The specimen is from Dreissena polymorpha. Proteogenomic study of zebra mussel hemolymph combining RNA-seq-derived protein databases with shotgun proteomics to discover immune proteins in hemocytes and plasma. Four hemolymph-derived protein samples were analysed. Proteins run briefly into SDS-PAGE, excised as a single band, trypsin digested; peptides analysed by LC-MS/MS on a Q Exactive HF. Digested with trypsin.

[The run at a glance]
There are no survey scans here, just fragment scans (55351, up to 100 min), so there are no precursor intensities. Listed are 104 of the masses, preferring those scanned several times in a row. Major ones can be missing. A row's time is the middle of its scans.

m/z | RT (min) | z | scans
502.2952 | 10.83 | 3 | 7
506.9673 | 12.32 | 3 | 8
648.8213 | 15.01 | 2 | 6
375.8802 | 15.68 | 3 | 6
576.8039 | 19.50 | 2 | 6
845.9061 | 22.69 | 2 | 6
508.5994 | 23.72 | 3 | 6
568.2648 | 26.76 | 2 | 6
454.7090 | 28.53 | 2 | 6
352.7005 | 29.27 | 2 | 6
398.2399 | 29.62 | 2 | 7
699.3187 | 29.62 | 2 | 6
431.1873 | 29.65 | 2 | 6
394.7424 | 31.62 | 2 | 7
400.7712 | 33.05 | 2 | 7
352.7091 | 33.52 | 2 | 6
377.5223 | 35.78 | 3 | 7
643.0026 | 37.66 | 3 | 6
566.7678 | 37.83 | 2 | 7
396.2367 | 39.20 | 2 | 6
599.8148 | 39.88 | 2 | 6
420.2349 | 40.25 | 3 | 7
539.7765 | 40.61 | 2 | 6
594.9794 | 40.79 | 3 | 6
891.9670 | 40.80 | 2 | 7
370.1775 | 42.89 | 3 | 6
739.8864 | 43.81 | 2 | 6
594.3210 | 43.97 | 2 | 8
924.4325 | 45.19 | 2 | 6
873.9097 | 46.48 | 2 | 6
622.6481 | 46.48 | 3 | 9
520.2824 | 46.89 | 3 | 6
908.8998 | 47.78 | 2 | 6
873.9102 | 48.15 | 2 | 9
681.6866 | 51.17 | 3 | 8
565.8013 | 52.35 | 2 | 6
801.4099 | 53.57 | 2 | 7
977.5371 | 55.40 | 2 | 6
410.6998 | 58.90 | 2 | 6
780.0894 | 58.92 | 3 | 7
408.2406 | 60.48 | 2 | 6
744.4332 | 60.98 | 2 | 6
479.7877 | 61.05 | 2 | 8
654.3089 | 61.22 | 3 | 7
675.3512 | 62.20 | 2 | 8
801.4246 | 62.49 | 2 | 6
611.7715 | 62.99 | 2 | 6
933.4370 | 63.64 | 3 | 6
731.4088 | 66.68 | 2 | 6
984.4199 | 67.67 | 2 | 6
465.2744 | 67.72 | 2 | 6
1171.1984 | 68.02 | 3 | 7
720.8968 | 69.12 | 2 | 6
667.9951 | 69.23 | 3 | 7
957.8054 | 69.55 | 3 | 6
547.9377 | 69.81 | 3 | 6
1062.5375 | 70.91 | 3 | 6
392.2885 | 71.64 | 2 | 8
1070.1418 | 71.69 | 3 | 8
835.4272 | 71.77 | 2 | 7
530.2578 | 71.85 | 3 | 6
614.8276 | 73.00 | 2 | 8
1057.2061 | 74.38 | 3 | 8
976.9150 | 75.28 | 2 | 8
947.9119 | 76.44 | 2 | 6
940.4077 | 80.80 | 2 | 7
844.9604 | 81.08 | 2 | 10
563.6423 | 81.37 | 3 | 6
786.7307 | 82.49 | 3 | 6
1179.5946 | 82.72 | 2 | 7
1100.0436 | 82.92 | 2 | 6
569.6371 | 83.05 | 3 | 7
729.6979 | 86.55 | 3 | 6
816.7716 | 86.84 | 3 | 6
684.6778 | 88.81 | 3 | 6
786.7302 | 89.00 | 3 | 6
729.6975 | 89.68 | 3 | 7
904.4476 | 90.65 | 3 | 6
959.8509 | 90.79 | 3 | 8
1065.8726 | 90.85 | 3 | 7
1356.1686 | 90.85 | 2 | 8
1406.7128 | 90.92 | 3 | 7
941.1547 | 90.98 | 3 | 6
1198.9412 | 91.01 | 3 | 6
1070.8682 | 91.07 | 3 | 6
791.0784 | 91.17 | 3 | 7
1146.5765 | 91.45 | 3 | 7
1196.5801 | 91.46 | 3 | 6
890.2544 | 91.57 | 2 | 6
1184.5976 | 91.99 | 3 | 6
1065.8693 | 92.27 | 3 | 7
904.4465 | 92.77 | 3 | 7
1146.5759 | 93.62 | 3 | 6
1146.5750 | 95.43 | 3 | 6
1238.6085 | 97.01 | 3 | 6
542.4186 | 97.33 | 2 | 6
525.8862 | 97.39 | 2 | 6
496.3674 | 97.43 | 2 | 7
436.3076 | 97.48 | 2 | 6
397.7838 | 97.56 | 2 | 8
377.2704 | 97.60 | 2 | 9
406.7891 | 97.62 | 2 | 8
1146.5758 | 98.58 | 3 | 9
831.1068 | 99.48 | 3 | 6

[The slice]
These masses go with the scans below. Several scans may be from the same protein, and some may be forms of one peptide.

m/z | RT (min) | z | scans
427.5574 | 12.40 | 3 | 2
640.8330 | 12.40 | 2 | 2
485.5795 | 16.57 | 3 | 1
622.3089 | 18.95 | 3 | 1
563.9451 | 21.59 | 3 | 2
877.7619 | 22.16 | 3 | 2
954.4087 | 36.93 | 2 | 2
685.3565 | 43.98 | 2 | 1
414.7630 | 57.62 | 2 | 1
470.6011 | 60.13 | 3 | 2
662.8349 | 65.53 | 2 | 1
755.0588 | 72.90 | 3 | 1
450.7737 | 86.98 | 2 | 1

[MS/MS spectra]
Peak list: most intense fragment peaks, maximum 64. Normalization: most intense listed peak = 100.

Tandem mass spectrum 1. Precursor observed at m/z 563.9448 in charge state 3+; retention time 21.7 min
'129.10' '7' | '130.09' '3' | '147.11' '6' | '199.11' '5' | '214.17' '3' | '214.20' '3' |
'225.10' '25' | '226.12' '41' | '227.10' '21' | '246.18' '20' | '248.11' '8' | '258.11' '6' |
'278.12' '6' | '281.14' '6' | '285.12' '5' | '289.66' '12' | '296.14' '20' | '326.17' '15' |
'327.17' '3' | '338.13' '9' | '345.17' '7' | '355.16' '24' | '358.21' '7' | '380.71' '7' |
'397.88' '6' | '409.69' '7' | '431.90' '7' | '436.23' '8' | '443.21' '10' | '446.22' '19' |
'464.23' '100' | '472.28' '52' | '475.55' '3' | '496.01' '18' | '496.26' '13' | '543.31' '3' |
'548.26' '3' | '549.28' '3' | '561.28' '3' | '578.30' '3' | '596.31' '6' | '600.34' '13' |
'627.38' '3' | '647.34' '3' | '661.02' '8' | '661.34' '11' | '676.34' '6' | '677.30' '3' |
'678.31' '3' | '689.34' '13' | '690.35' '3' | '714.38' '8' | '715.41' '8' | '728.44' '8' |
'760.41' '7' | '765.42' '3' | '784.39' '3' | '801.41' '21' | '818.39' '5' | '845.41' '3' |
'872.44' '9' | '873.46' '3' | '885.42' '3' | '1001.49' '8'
Rank 1: HSAPAPQEASNGAPEVK, almost certain, 99%
From: Coronin (DPMN_178952, A0A9D4EDQ1)
Fragment annotation: 129.10 is y1-H2O, 130.09 is y1-NH3, 147.11 is y1, 199.11 is internal PE-CO, 225.10 is b2, 226.12 is internal PQ, 227.10 is internal PE, 246.18 is y2, 258.11 is internal QE, 278.12 is b3-H2O, 281.14 is b6++, 296.14 is b3, 326.17 is internal PEV, 327.17 is internal SAPA, 345.17 is b7++, 355.16 is internal PQE, 409.69 is b8++, 436.23 is a5, 446.22 is b5-H2O, 464.23 is b5, 472.28 is y4, 543.31 is y5, 561.28 is b6, 600.34 is y6, 661.34 is a7, 689.34 is b7, 714.38 is y7, 784.39 is y8-NH3, 801.41 is y8, 845.41 is prec++, 872.44 is y9, 1001.49 is y10

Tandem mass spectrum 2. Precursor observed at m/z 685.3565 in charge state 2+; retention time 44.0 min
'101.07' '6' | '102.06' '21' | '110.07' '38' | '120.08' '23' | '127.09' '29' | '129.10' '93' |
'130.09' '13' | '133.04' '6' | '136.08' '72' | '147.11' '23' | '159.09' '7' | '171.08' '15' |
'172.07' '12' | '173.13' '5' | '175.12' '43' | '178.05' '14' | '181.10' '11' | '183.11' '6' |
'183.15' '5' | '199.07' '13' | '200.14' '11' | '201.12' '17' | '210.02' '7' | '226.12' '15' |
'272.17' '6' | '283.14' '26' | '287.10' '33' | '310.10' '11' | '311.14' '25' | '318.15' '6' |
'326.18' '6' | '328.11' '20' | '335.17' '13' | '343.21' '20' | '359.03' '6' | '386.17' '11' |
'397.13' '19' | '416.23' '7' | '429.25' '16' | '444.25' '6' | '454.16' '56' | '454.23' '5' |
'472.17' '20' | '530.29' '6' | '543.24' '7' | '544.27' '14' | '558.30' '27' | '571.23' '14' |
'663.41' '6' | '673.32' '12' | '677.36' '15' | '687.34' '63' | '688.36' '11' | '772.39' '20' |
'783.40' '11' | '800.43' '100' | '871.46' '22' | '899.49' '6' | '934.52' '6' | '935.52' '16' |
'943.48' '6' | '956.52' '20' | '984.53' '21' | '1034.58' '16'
Rank 1: GNDVLVVEDGPQK, highly likely, 90%
From: DDHD domain-containing protein (DPMN_015769, A0A9D4NDG2)
Fragment annotation: 101.07 is immonium Q, 102.06 is immonium E, 129.10 is y1-H2O, 130.09 is y1-NH3, 147.11 is y1, 172.07 is b2, 287.10 is b3, 386.17 is b4, 429.25 is y4, 544.27 is y5, 673.32 is y6, 772.39 is y7, 871.46 is y8, 984.53 is y9

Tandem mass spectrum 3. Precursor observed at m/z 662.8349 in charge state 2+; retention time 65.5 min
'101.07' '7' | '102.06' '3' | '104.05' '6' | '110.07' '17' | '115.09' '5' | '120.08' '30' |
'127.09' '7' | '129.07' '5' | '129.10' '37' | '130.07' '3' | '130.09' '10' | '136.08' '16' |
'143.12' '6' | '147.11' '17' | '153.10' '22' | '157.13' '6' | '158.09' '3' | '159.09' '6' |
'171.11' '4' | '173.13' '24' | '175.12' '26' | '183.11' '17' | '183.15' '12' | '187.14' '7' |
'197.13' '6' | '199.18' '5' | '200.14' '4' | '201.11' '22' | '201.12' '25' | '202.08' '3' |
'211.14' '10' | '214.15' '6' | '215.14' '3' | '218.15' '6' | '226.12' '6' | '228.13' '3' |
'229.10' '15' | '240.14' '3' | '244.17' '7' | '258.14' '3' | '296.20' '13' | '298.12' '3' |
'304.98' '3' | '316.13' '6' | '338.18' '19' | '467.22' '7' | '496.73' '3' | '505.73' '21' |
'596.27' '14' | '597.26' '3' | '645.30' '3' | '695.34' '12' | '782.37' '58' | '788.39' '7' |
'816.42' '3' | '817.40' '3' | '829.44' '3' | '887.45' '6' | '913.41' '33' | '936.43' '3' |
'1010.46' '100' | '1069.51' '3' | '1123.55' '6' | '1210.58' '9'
Rank 1: ISLPMSVEEYR via the M+1 peak, almost certain, 99%
From: DDHD domain-containing protein (DPMN_015769, A0A9D4NDG2)
Fragment annotation: 102.06 is immonium E, 104.05 is immonium M, 136.08 is immonium Y, 158.09 is y1-NH3, 173.13 is a2, 175.12 is y1, 183.11 is b2-H2O, 183.15 is internal LP-CO, 201.11 is internal PM-CO, 201.12 is b2, 211.14 is internal LP, 229.10 is internal PM, 296.20 is b3-H2O, 298.12 is internal PMS-H2O, 316.13 is internal PMS, 338.18 is y2, 467.22 is y3, 496.73 is y8-H2O++, 505.73 is y8++, 596.27 is y4, 695.34 is y5, 782.37 is y6, 913.41 is y7, 1010.46 is y8, 1123.55 is y9, 1210.58 is y10

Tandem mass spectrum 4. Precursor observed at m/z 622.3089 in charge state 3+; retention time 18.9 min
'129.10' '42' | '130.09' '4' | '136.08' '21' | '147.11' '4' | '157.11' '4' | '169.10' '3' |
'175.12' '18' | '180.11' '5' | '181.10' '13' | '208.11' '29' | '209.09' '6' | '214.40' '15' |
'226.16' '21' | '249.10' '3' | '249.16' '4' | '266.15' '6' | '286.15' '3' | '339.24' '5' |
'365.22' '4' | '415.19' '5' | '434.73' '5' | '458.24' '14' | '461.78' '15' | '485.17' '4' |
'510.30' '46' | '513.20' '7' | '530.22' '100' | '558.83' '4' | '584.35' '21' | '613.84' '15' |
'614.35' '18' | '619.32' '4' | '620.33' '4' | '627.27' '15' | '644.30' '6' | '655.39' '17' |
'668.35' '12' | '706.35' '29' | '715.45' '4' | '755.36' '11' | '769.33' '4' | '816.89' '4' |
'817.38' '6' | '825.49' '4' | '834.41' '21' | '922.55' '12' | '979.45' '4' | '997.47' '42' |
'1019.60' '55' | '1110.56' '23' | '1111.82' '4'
Rank 1: REEDPKIYQSNTTQR, almost certain, 99%
From: DDHD domain-containing protein (DPMN_015769, A0A9D4NDG2)
Fragment annotation: 136.08 is immonium Y, 157.11 is y1-H2O, 175.12 is y1, 226.16 is internal PK, 286.15 is b2, 339.24 is internal PKI, 415.19 is b3, 434.73 is b7++, 513.20 is b4-NH3, 530.22 is b4, 619.32 is y5, 627.27 is b5, 668.35 is y11++, 706.35 is y6, 755.36 is b6, 817.38 is y7-NH3, 834.41 is y7, 979.45 is y8-H2O, 997.47 is y8, 1110.56 is y9

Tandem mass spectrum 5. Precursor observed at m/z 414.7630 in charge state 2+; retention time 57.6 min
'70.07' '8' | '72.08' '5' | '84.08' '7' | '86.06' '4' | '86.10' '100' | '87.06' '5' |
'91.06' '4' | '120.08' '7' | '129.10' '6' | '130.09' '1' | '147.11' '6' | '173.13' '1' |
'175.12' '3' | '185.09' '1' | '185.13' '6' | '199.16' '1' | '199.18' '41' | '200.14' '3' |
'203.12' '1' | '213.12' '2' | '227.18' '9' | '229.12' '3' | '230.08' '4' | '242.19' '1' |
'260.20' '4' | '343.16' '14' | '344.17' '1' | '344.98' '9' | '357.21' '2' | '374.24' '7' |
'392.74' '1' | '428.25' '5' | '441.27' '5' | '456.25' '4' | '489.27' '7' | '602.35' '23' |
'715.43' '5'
Rank 1: LLLDNLK, highly likely, 95%
From: DDHD domain-containing protein (DPMN_015769, A0A9D4NDG2)
Fragment annotation: 84.08 is immonium K-NH3, 86.10 is immonium L/I, 87.06 is immonium N, 129.10 is y1-H2O, 130.09 is y1-NH3, 147.11 is y1, 199.18 is a2, 227.18 is b2, 229.12 is internal LD, 230.08 is internal DN, 242.19 is y2-H2O, 260.20 is y2, 343.16 is internal LDN, 357.21 is y3-NH3, 374.24 is y3, 456.25 is internal LLDN, 489.27 is y4, 602.35 is y5, 715.43 is y6

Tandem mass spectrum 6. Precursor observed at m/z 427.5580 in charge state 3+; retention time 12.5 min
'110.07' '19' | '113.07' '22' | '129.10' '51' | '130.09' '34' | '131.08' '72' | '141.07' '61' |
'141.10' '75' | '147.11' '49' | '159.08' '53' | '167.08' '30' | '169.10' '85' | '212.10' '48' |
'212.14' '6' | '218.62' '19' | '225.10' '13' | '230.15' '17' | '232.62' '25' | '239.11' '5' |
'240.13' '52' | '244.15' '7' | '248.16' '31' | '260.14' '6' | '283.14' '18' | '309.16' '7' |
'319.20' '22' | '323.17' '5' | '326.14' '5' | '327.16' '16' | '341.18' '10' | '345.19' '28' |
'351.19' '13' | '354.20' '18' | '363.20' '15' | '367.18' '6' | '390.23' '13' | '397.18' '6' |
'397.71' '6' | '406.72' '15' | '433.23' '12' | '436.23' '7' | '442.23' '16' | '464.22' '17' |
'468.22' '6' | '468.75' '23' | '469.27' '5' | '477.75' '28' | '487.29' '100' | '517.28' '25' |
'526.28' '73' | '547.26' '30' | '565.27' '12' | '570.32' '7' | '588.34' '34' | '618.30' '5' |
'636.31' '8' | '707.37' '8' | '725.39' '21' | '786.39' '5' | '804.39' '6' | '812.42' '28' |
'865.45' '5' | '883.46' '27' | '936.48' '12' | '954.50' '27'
Rank 1: ASAPAASHTPAATK, almost certain, 99%
From: Coronin (DPMN_178952, A0A9D4EDQ1)
Fragment annotation: 110.07 is immonium H, 129.10 is y1-H2O, 130.09 is y1-NH3, 131.08 is a2, 141.07 is b2-H2O, 141.10 is internal AP-CO, 147.11 is y1, 159.08 is b2, 169.10 is internal AP, 212.10 is b3-H2O, 225.10 is internal SH, 230.15 is y2-H2O, 239.11 is internal HT, 240.13 is internal APA, 244.15 is y5++, 248.16 is y2, 309.16 is b4-H2O, 319.20 is y3, 326.14 is internal SHT, 327.16 is b4, 341.18 is internal TPAA, 351.19 is y11+++, 354.20 is y7-H2O++, 363.20 is y7++, 390.23 is y4, 397.18 is internal ASHT, 397.71 is y8-H2O++, 406.72 is y8++, 433.23 is y9-H2O++, 442.23 is y9++, 464.22 is internal PAASH, 468.75 is y10-H2O++, 477.75 is y10++, 487.29 is y5, 517.28 is y11-H2O++, 526.28 is y11++, 565.27 is internal PAASHT, 570.32 is y6-H2O, 588.34 is y6, 725.39 is y7, 812.42 is y8, 865.45 is y9-H2O, 883.46 is y9, 954.50 is y10

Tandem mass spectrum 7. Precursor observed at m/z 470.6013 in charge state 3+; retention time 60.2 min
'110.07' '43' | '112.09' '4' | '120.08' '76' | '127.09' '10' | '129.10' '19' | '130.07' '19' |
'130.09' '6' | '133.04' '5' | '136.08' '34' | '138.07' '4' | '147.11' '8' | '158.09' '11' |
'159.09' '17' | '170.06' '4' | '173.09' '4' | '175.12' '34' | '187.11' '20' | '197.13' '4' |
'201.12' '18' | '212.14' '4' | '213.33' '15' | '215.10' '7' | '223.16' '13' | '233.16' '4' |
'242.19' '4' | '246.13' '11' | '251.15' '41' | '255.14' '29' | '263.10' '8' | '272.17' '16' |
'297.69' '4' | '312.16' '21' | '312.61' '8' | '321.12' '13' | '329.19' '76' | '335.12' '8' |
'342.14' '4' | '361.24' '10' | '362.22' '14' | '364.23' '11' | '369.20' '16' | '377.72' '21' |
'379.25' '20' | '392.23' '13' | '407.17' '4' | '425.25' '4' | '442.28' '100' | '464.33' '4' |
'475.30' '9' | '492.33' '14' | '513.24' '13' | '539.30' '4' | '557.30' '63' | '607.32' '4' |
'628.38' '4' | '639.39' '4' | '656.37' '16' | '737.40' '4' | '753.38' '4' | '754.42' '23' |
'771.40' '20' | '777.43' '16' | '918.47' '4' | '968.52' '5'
Rank 1: KLHLFDVDLGPR, almost certain, 99%
From: omega-amidase (DPMN_085894, A0A9D3YHU6)
Fragment annotation: 110.07 is immonium H, 112.09 is immonium R-NH3, 120.08 is immonium F, 158.09 is y1-NH3, 175.12 is y1, 187.11 is internal DV-CO, 215.10 is internal DV, 223.16 is internal LH-CO, 242.19 is b2, 251.15 is internal LH, 255.14 is y2-NH3, 263.10 is internal FD, 272.17 is y2, 312.16 is y3-NH3, 329.19 is y3, 361.24 is b3-H2O, 362.22 is b3-NH3, 364.23 is internal LHL, 369.20 is b6-NH3++, 377.72 is b6++, 379.25 is b3, 425.25 is y4-NH3, 442.28 is y4, 464.33 is a4, 475.30 is b4-NH3, 492.33 is b4, 513.24 is internal HLFD, 539.30 is y5-H2O, 557.30 is y5, 639.39 is b5, 656.37 is y6, 737.40 is b6-NH3, 753.38 is y7-H2O, 754.42 is b6, 771.40 is y7, 918.47 is y8, 968.52 is b8

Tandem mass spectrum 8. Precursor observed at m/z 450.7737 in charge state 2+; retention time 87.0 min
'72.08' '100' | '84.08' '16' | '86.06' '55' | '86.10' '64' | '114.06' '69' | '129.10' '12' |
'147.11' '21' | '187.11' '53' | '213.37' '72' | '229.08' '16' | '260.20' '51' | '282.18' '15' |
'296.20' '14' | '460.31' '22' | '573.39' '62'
Rank 1: [Acetyl]-ADVLSILK, almost certain, 99%
From: Parafibromin (DPMN_149400, A0A9D4FDP8)
Fragment annotation: 72.08 is immonium V, 84.08 is immonium K-NH3, 86.06 is a1, 86.10 is immonium L/I, 114.06 is b1, 129.10 is y1-H2O, 147.11 is y1, 229.08 is b2, 260.20 is y2, 460.31 is y4, 573.39 is y5

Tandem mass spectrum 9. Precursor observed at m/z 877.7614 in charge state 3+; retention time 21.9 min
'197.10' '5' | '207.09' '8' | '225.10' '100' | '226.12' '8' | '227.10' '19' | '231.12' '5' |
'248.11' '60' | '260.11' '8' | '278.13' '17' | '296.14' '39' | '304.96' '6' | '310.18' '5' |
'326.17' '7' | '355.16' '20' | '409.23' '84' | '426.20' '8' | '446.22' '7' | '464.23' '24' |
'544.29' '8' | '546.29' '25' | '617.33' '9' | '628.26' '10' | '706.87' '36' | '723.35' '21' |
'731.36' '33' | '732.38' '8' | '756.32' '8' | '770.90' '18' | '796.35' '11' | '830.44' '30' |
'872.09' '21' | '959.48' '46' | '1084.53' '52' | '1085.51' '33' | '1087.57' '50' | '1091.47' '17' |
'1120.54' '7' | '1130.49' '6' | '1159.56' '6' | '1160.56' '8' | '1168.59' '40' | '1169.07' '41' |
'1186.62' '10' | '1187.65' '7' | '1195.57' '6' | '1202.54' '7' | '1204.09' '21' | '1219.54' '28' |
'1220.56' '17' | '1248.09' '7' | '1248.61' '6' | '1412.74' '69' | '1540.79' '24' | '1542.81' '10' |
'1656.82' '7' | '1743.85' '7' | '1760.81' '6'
Compared with scan 1, the neutral mass is about 941.45 Da heavier. Shared peaks include scan 1's b2, b3 and b5.
Rank 1: HSAPAPQEASN[Deamidated]GAPEVKEVNAHPHR, almost certain, 98%
From: Coronin (DPMN_178952, A0A9D4EDQ1)
Fragment annotation: 197.10 is b4++, 207.09 is b2-H2O, 225.10 is b2, 226.12 is internal PQ, 227.10 is internal PE, 278.13 is b3-H2O, 296.14 is b3, 326.17 is internal PEV, 355.16 is internal PQE, 409.23 is y3, 426.20 is internal APQE, 446.22 is b5-H2O, 464.23 is b5, 544.29 is y9++, 546.29 is y4, 617.33 is y5, 628.26 is internal PQEASN[Deamidated], 706.87 is y12++, 731.36 is y6, 770.90 is y14++, 830.44 is y7, 872.09 is prec-NH3+++, 959.48 is y8, 1084.53 is y20++, 1087.57 is y9, 1091.47 is b11, 1130.49 is b12-H2O, 1159.56 is y22-H2O++, 1160.56 is b23++, 1168.59 is y22++, 1186.62 is y10, 1195.57 is y23-NH3++, 1204.09 is y23++, 1219.54 is b13, 1220.56 is b24-NH3++, 1412.74 is y12, 1540.79 is y14

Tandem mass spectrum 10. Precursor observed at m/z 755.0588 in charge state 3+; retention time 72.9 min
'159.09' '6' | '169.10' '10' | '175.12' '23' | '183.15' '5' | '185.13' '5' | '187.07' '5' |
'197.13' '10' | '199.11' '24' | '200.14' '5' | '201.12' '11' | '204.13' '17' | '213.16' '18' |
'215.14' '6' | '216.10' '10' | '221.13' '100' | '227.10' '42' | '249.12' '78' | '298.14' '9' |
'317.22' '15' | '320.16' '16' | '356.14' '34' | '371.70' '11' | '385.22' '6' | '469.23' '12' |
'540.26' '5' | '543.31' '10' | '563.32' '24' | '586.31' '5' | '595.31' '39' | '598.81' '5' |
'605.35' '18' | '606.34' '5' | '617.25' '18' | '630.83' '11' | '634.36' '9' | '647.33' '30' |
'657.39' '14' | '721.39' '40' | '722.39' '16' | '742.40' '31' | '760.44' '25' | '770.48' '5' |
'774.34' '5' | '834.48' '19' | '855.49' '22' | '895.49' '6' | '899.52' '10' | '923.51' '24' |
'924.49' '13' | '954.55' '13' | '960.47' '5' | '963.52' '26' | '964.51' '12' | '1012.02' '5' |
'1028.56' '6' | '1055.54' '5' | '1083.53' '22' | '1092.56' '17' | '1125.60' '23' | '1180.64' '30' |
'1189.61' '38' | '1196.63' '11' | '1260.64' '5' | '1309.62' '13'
Rank 1: RLDYVLYC[Carbamidomethyl]PEVLHSFPVR, almost certain, 99%
From: DDHD domain-containing protein (DPMN_015769, A0A9D4NDG2)
Fragment annotation: 175.12 is y1, 371.70 is y6++, 385.22 is b3, 605.35 is y5, 742.40 is y6, 760.44 is b6, 855.49 is y7, 923.51 is b7, 954.55 is y8, 1055.54 is a8, 1083.53 is b8, 1180.64 is y10, 1309.62 is b10

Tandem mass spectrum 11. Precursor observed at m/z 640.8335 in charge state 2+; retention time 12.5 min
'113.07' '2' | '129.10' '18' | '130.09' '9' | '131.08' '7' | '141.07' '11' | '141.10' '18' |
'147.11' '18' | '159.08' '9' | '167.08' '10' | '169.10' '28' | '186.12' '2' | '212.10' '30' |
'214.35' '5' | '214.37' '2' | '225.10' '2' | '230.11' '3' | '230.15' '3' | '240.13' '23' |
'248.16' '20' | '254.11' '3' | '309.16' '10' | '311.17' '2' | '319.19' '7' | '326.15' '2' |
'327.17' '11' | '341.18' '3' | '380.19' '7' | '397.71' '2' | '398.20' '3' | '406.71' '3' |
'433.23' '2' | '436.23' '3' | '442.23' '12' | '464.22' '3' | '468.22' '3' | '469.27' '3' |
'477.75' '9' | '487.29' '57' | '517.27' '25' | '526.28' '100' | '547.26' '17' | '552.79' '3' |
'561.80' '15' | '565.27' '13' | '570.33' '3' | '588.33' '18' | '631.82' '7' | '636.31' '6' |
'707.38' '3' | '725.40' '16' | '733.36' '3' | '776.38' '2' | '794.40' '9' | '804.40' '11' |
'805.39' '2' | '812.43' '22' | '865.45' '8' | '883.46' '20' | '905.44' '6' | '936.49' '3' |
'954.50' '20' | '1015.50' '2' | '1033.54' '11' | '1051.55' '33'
The same neutral mass as scan 6, in a different charge state and at about the same time. Shared peaks include scan 6's y7, y8, y8++, y9, y9++, y10, y10++ and y11++.
Rank 1: ASAPAASHTPAATK, almost certain, 99%
From: Coronin (DPMN_178952, A0A9D4EDQ1)
Fragment annotation: 129.10 is y1-H2O, 130.09 is y1-NH3, 131.08 is a2, 141.07 is b2-H2O, 141.10 is internal AP-CO, 147.11 is y1, 159.08 is b2, 169.10 is internal AP, 212.10 is b3-H2O, 225.10 is internal SH, 230.11 is b3, 230.15 is y2-H2O, 240.13 is internal APA, 248.16 is y2, 309.16 is b4-H2O, 311.17 is internal APAA, 319.19 is y3, 326.15 is internal SHT, 327.17 is b4, 341.18 is internal TPAA, 380.19 is b5-H2O, 397.71 is y8-H2O++, 398.20 is b5, 406.71 is y8++, 433.23 is y9-H2O++, 442.23 is y9++, 464.22 is internal PAASH, 469.27 is y5-H2O, 477.75 is y10++, 487.29 is y5, 517.27 is y11-H2O++, 526.28 is y11++, 552.79 is y12-H2O++, 561.80 is y12++, 565.27 is internal PAASHT, 570.33 is y6-H2O, 588.33 is y6, 631.82 is prec-H2O++, 707.38 is y7-H2O, 725.40 is y7, 812.43 is y8, 865.45 is y9-H2O, 883.46 is y9, 936.49 is y10-H2O, 954.50 is y10, 1015.50 is b12-H2O, 1033.54 is y11-H2O, 1051.55 is y11

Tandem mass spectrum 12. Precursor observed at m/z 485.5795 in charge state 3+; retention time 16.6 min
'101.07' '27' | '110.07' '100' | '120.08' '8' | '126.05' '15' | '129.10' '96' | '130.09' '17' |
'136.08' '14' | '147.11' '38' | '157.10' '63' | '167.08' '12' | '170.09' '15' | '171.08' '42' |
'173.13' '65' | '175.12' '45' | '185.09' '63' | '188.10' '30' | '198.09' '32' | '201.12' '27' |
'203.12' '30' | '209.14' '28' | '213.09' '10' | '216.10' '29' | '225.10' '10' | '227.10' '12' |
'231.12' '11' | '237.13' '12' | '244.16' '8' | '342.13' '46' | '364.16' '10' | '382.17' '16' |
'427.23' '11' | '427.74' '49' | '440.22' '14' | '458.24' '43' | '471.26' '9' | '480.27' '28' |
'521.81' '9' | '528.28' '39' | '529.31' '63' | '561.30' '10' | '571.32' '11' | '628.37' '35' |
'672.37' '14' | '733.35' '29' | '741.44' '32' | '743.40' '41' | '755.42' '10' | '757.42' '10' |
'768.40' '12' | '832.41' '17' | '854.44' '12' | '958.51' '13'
Rank 1: QSPSPSQATIHSSK, almost certain, 99%
From: DDHD domain-containing protein (DPMN_015769, A0A9D4NDG2)
Fragment annotation: 101.07 is a1, 110.07 is immonium H, 129.10 is y1-H2O, 130.09 is y1-NH3, 147.11 is y1, 188.10 is a2, 198.09 is b2-H2O, 216.10 is b2, 382.17 is b4-H2O, 427.23 is y8-H2O++, 440.22 is y4-H2O, 458.24 is y4, 528.28 is y10++, 571.32 is y5, 672.37 is y6, 743.40 is y7, 854.44 is y8-NH3, 958.51 is y9

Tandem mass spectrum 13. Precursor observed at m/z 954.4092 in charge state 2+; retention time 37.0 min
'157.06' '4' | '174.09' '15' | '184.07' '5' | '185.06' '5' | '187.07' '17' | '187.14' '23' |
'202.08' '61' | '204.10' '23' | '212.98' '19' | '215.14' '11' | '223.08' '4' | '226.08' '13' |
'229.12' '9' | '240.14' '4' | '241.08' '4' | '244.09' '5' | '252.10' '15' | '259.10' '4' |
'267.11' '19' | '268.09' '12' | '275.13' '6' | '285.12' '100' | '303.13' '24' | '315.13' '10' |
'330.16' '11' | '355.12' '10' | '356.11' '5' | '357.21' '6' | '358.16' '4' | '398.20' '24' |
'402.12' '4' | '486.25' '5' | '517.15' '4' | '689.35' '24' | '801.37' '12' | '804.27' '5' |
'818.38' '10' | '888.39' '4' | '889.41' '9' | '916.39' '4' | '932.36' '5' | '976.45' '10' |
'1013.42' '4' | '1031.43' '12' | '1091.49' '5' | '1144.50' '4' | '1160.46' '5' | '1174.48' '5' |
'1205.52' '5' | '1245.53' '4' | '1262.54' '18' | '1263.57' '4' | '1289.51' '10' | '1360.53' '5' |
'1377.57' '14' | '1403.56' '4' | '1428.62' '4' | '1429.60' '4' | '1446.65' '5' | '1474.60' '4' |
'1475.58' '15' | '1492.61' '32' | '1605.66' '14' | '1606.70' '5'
Rank 1: NSTIDDGNDSAEKVEENA, almost certain, 99%
From: Coronin (DPMN_178952, A0A9D4EDQ1)
Fragment annotation: 174.09 is a2, 184.07 is b2-H2O, 185.06 is b2-NH3, 187.07 is y2-NH3, 187.14 is internal TI-CO, 202.08 is b2, 204.10 is y2, 215.14 is internal TI, 226.08 is internal EN-H2O, 229.12 is internal ID, 244.09 is internal EN, 275.13 is a3, 285.12 is b3-H2O, 303.13 is b3, 315.13 is y3-H2O, 330.16 is internal TID, 357.21 is internal EKV, 398.20 is b4-H2O, 402.12 is internal DDGN, 486.25 is internal EKVE, 689.35 is y6, 801.37 is y7-NH3, 818.38 is y7, 888.39 is y17-H2O++, 889.41 is y8, 932.36 is b9, 976.45 is y9, 1091.49 is y10, 1205.52 is y11, 1245.53 is y12-NH3, 1262.54 is y12, 1360.53 is y13-NH3, 1377.57 is y13, 1428.62 is b14-H2O, 1429.60 is b14-NH3, 1446.65 is b14, 1474.60 is y14-H2O, 1475.58 is y14-NH3, 1492.61 is y14, 1605.66 is y15

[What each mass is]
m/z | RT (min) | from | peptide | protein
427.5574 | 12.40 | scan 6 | ASAPAASHTPAATK | Coronin (A0A9D4EDQ1)
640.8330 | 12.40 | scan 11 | ASAPAASHTPAATK | Coronin (A0A9D4EDQ1)
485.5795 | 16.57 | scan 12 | QSPSPSQATIHSSK | DDHD domain-containing protein (A0A9D4NDG2)
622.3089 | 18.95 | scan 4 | REEDPKIYQSNTTQR | DDHD domain-containing protein (A0A9D4NDG2)
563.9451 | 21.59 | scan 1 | HSAPAPQEASNGAPEVK | Coronin (A0A9D4EDQ1)
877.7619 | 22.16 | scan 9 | HSAPAPQEASN[Deamidated]GAPEVKEVNAHPHR | Coronin (A0A9D4EDQ1)
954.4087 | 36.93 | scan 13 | NSTIDDGNDSAEKVEENA | Coronin (A0A9D4EDQ1)
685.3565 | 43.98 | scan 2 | GNDVLVVEDGPQK | DDHD domain-containing protein (A0A9D4NDG2)
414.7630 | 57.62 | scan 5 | LLLDNLK | DDHD domain-containing protein (A0A9D4NDG2)
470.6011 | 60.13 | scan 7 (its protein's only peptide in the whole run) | KLHLFDVDLGPR | omega-amidase (A0A9D3YHU6) (rests on one peptide)
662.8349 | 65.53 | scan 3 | ISLPMSVEEYR via the M+1 peak | DDHD domain-containing protein (A0A9D4NDG2)
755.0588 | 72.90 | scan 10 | RLDYVLYC[Carbamidomethyl]PEVLHSFPVR | DDHD domain-containing protein (A0A9D4NDG2)
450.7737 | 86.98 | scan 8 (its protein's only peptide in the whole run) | [Acetyl]-ADVLSILK | Parafibromin (A0A9D4FDP8) (rests on one peptide)

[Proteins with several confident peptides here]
- Scans 1, 6, 9, 11 and 13: 4 peptides of Coronin (DPMN_178952, A0A9D4EDQ1). These scans cover residues 426-464 and 544-561 of its 561 residues.
- Scans 2, 3, 4, 5, 10 and 12: 6 peptides of DDHD domain-containing protein (DPMN_015769, A0A9D4NDG2). These scans cover residues 8-18, 155-169, 326-339, 926-943, 1046-1058 and 1387-1393 of its 1393 residues.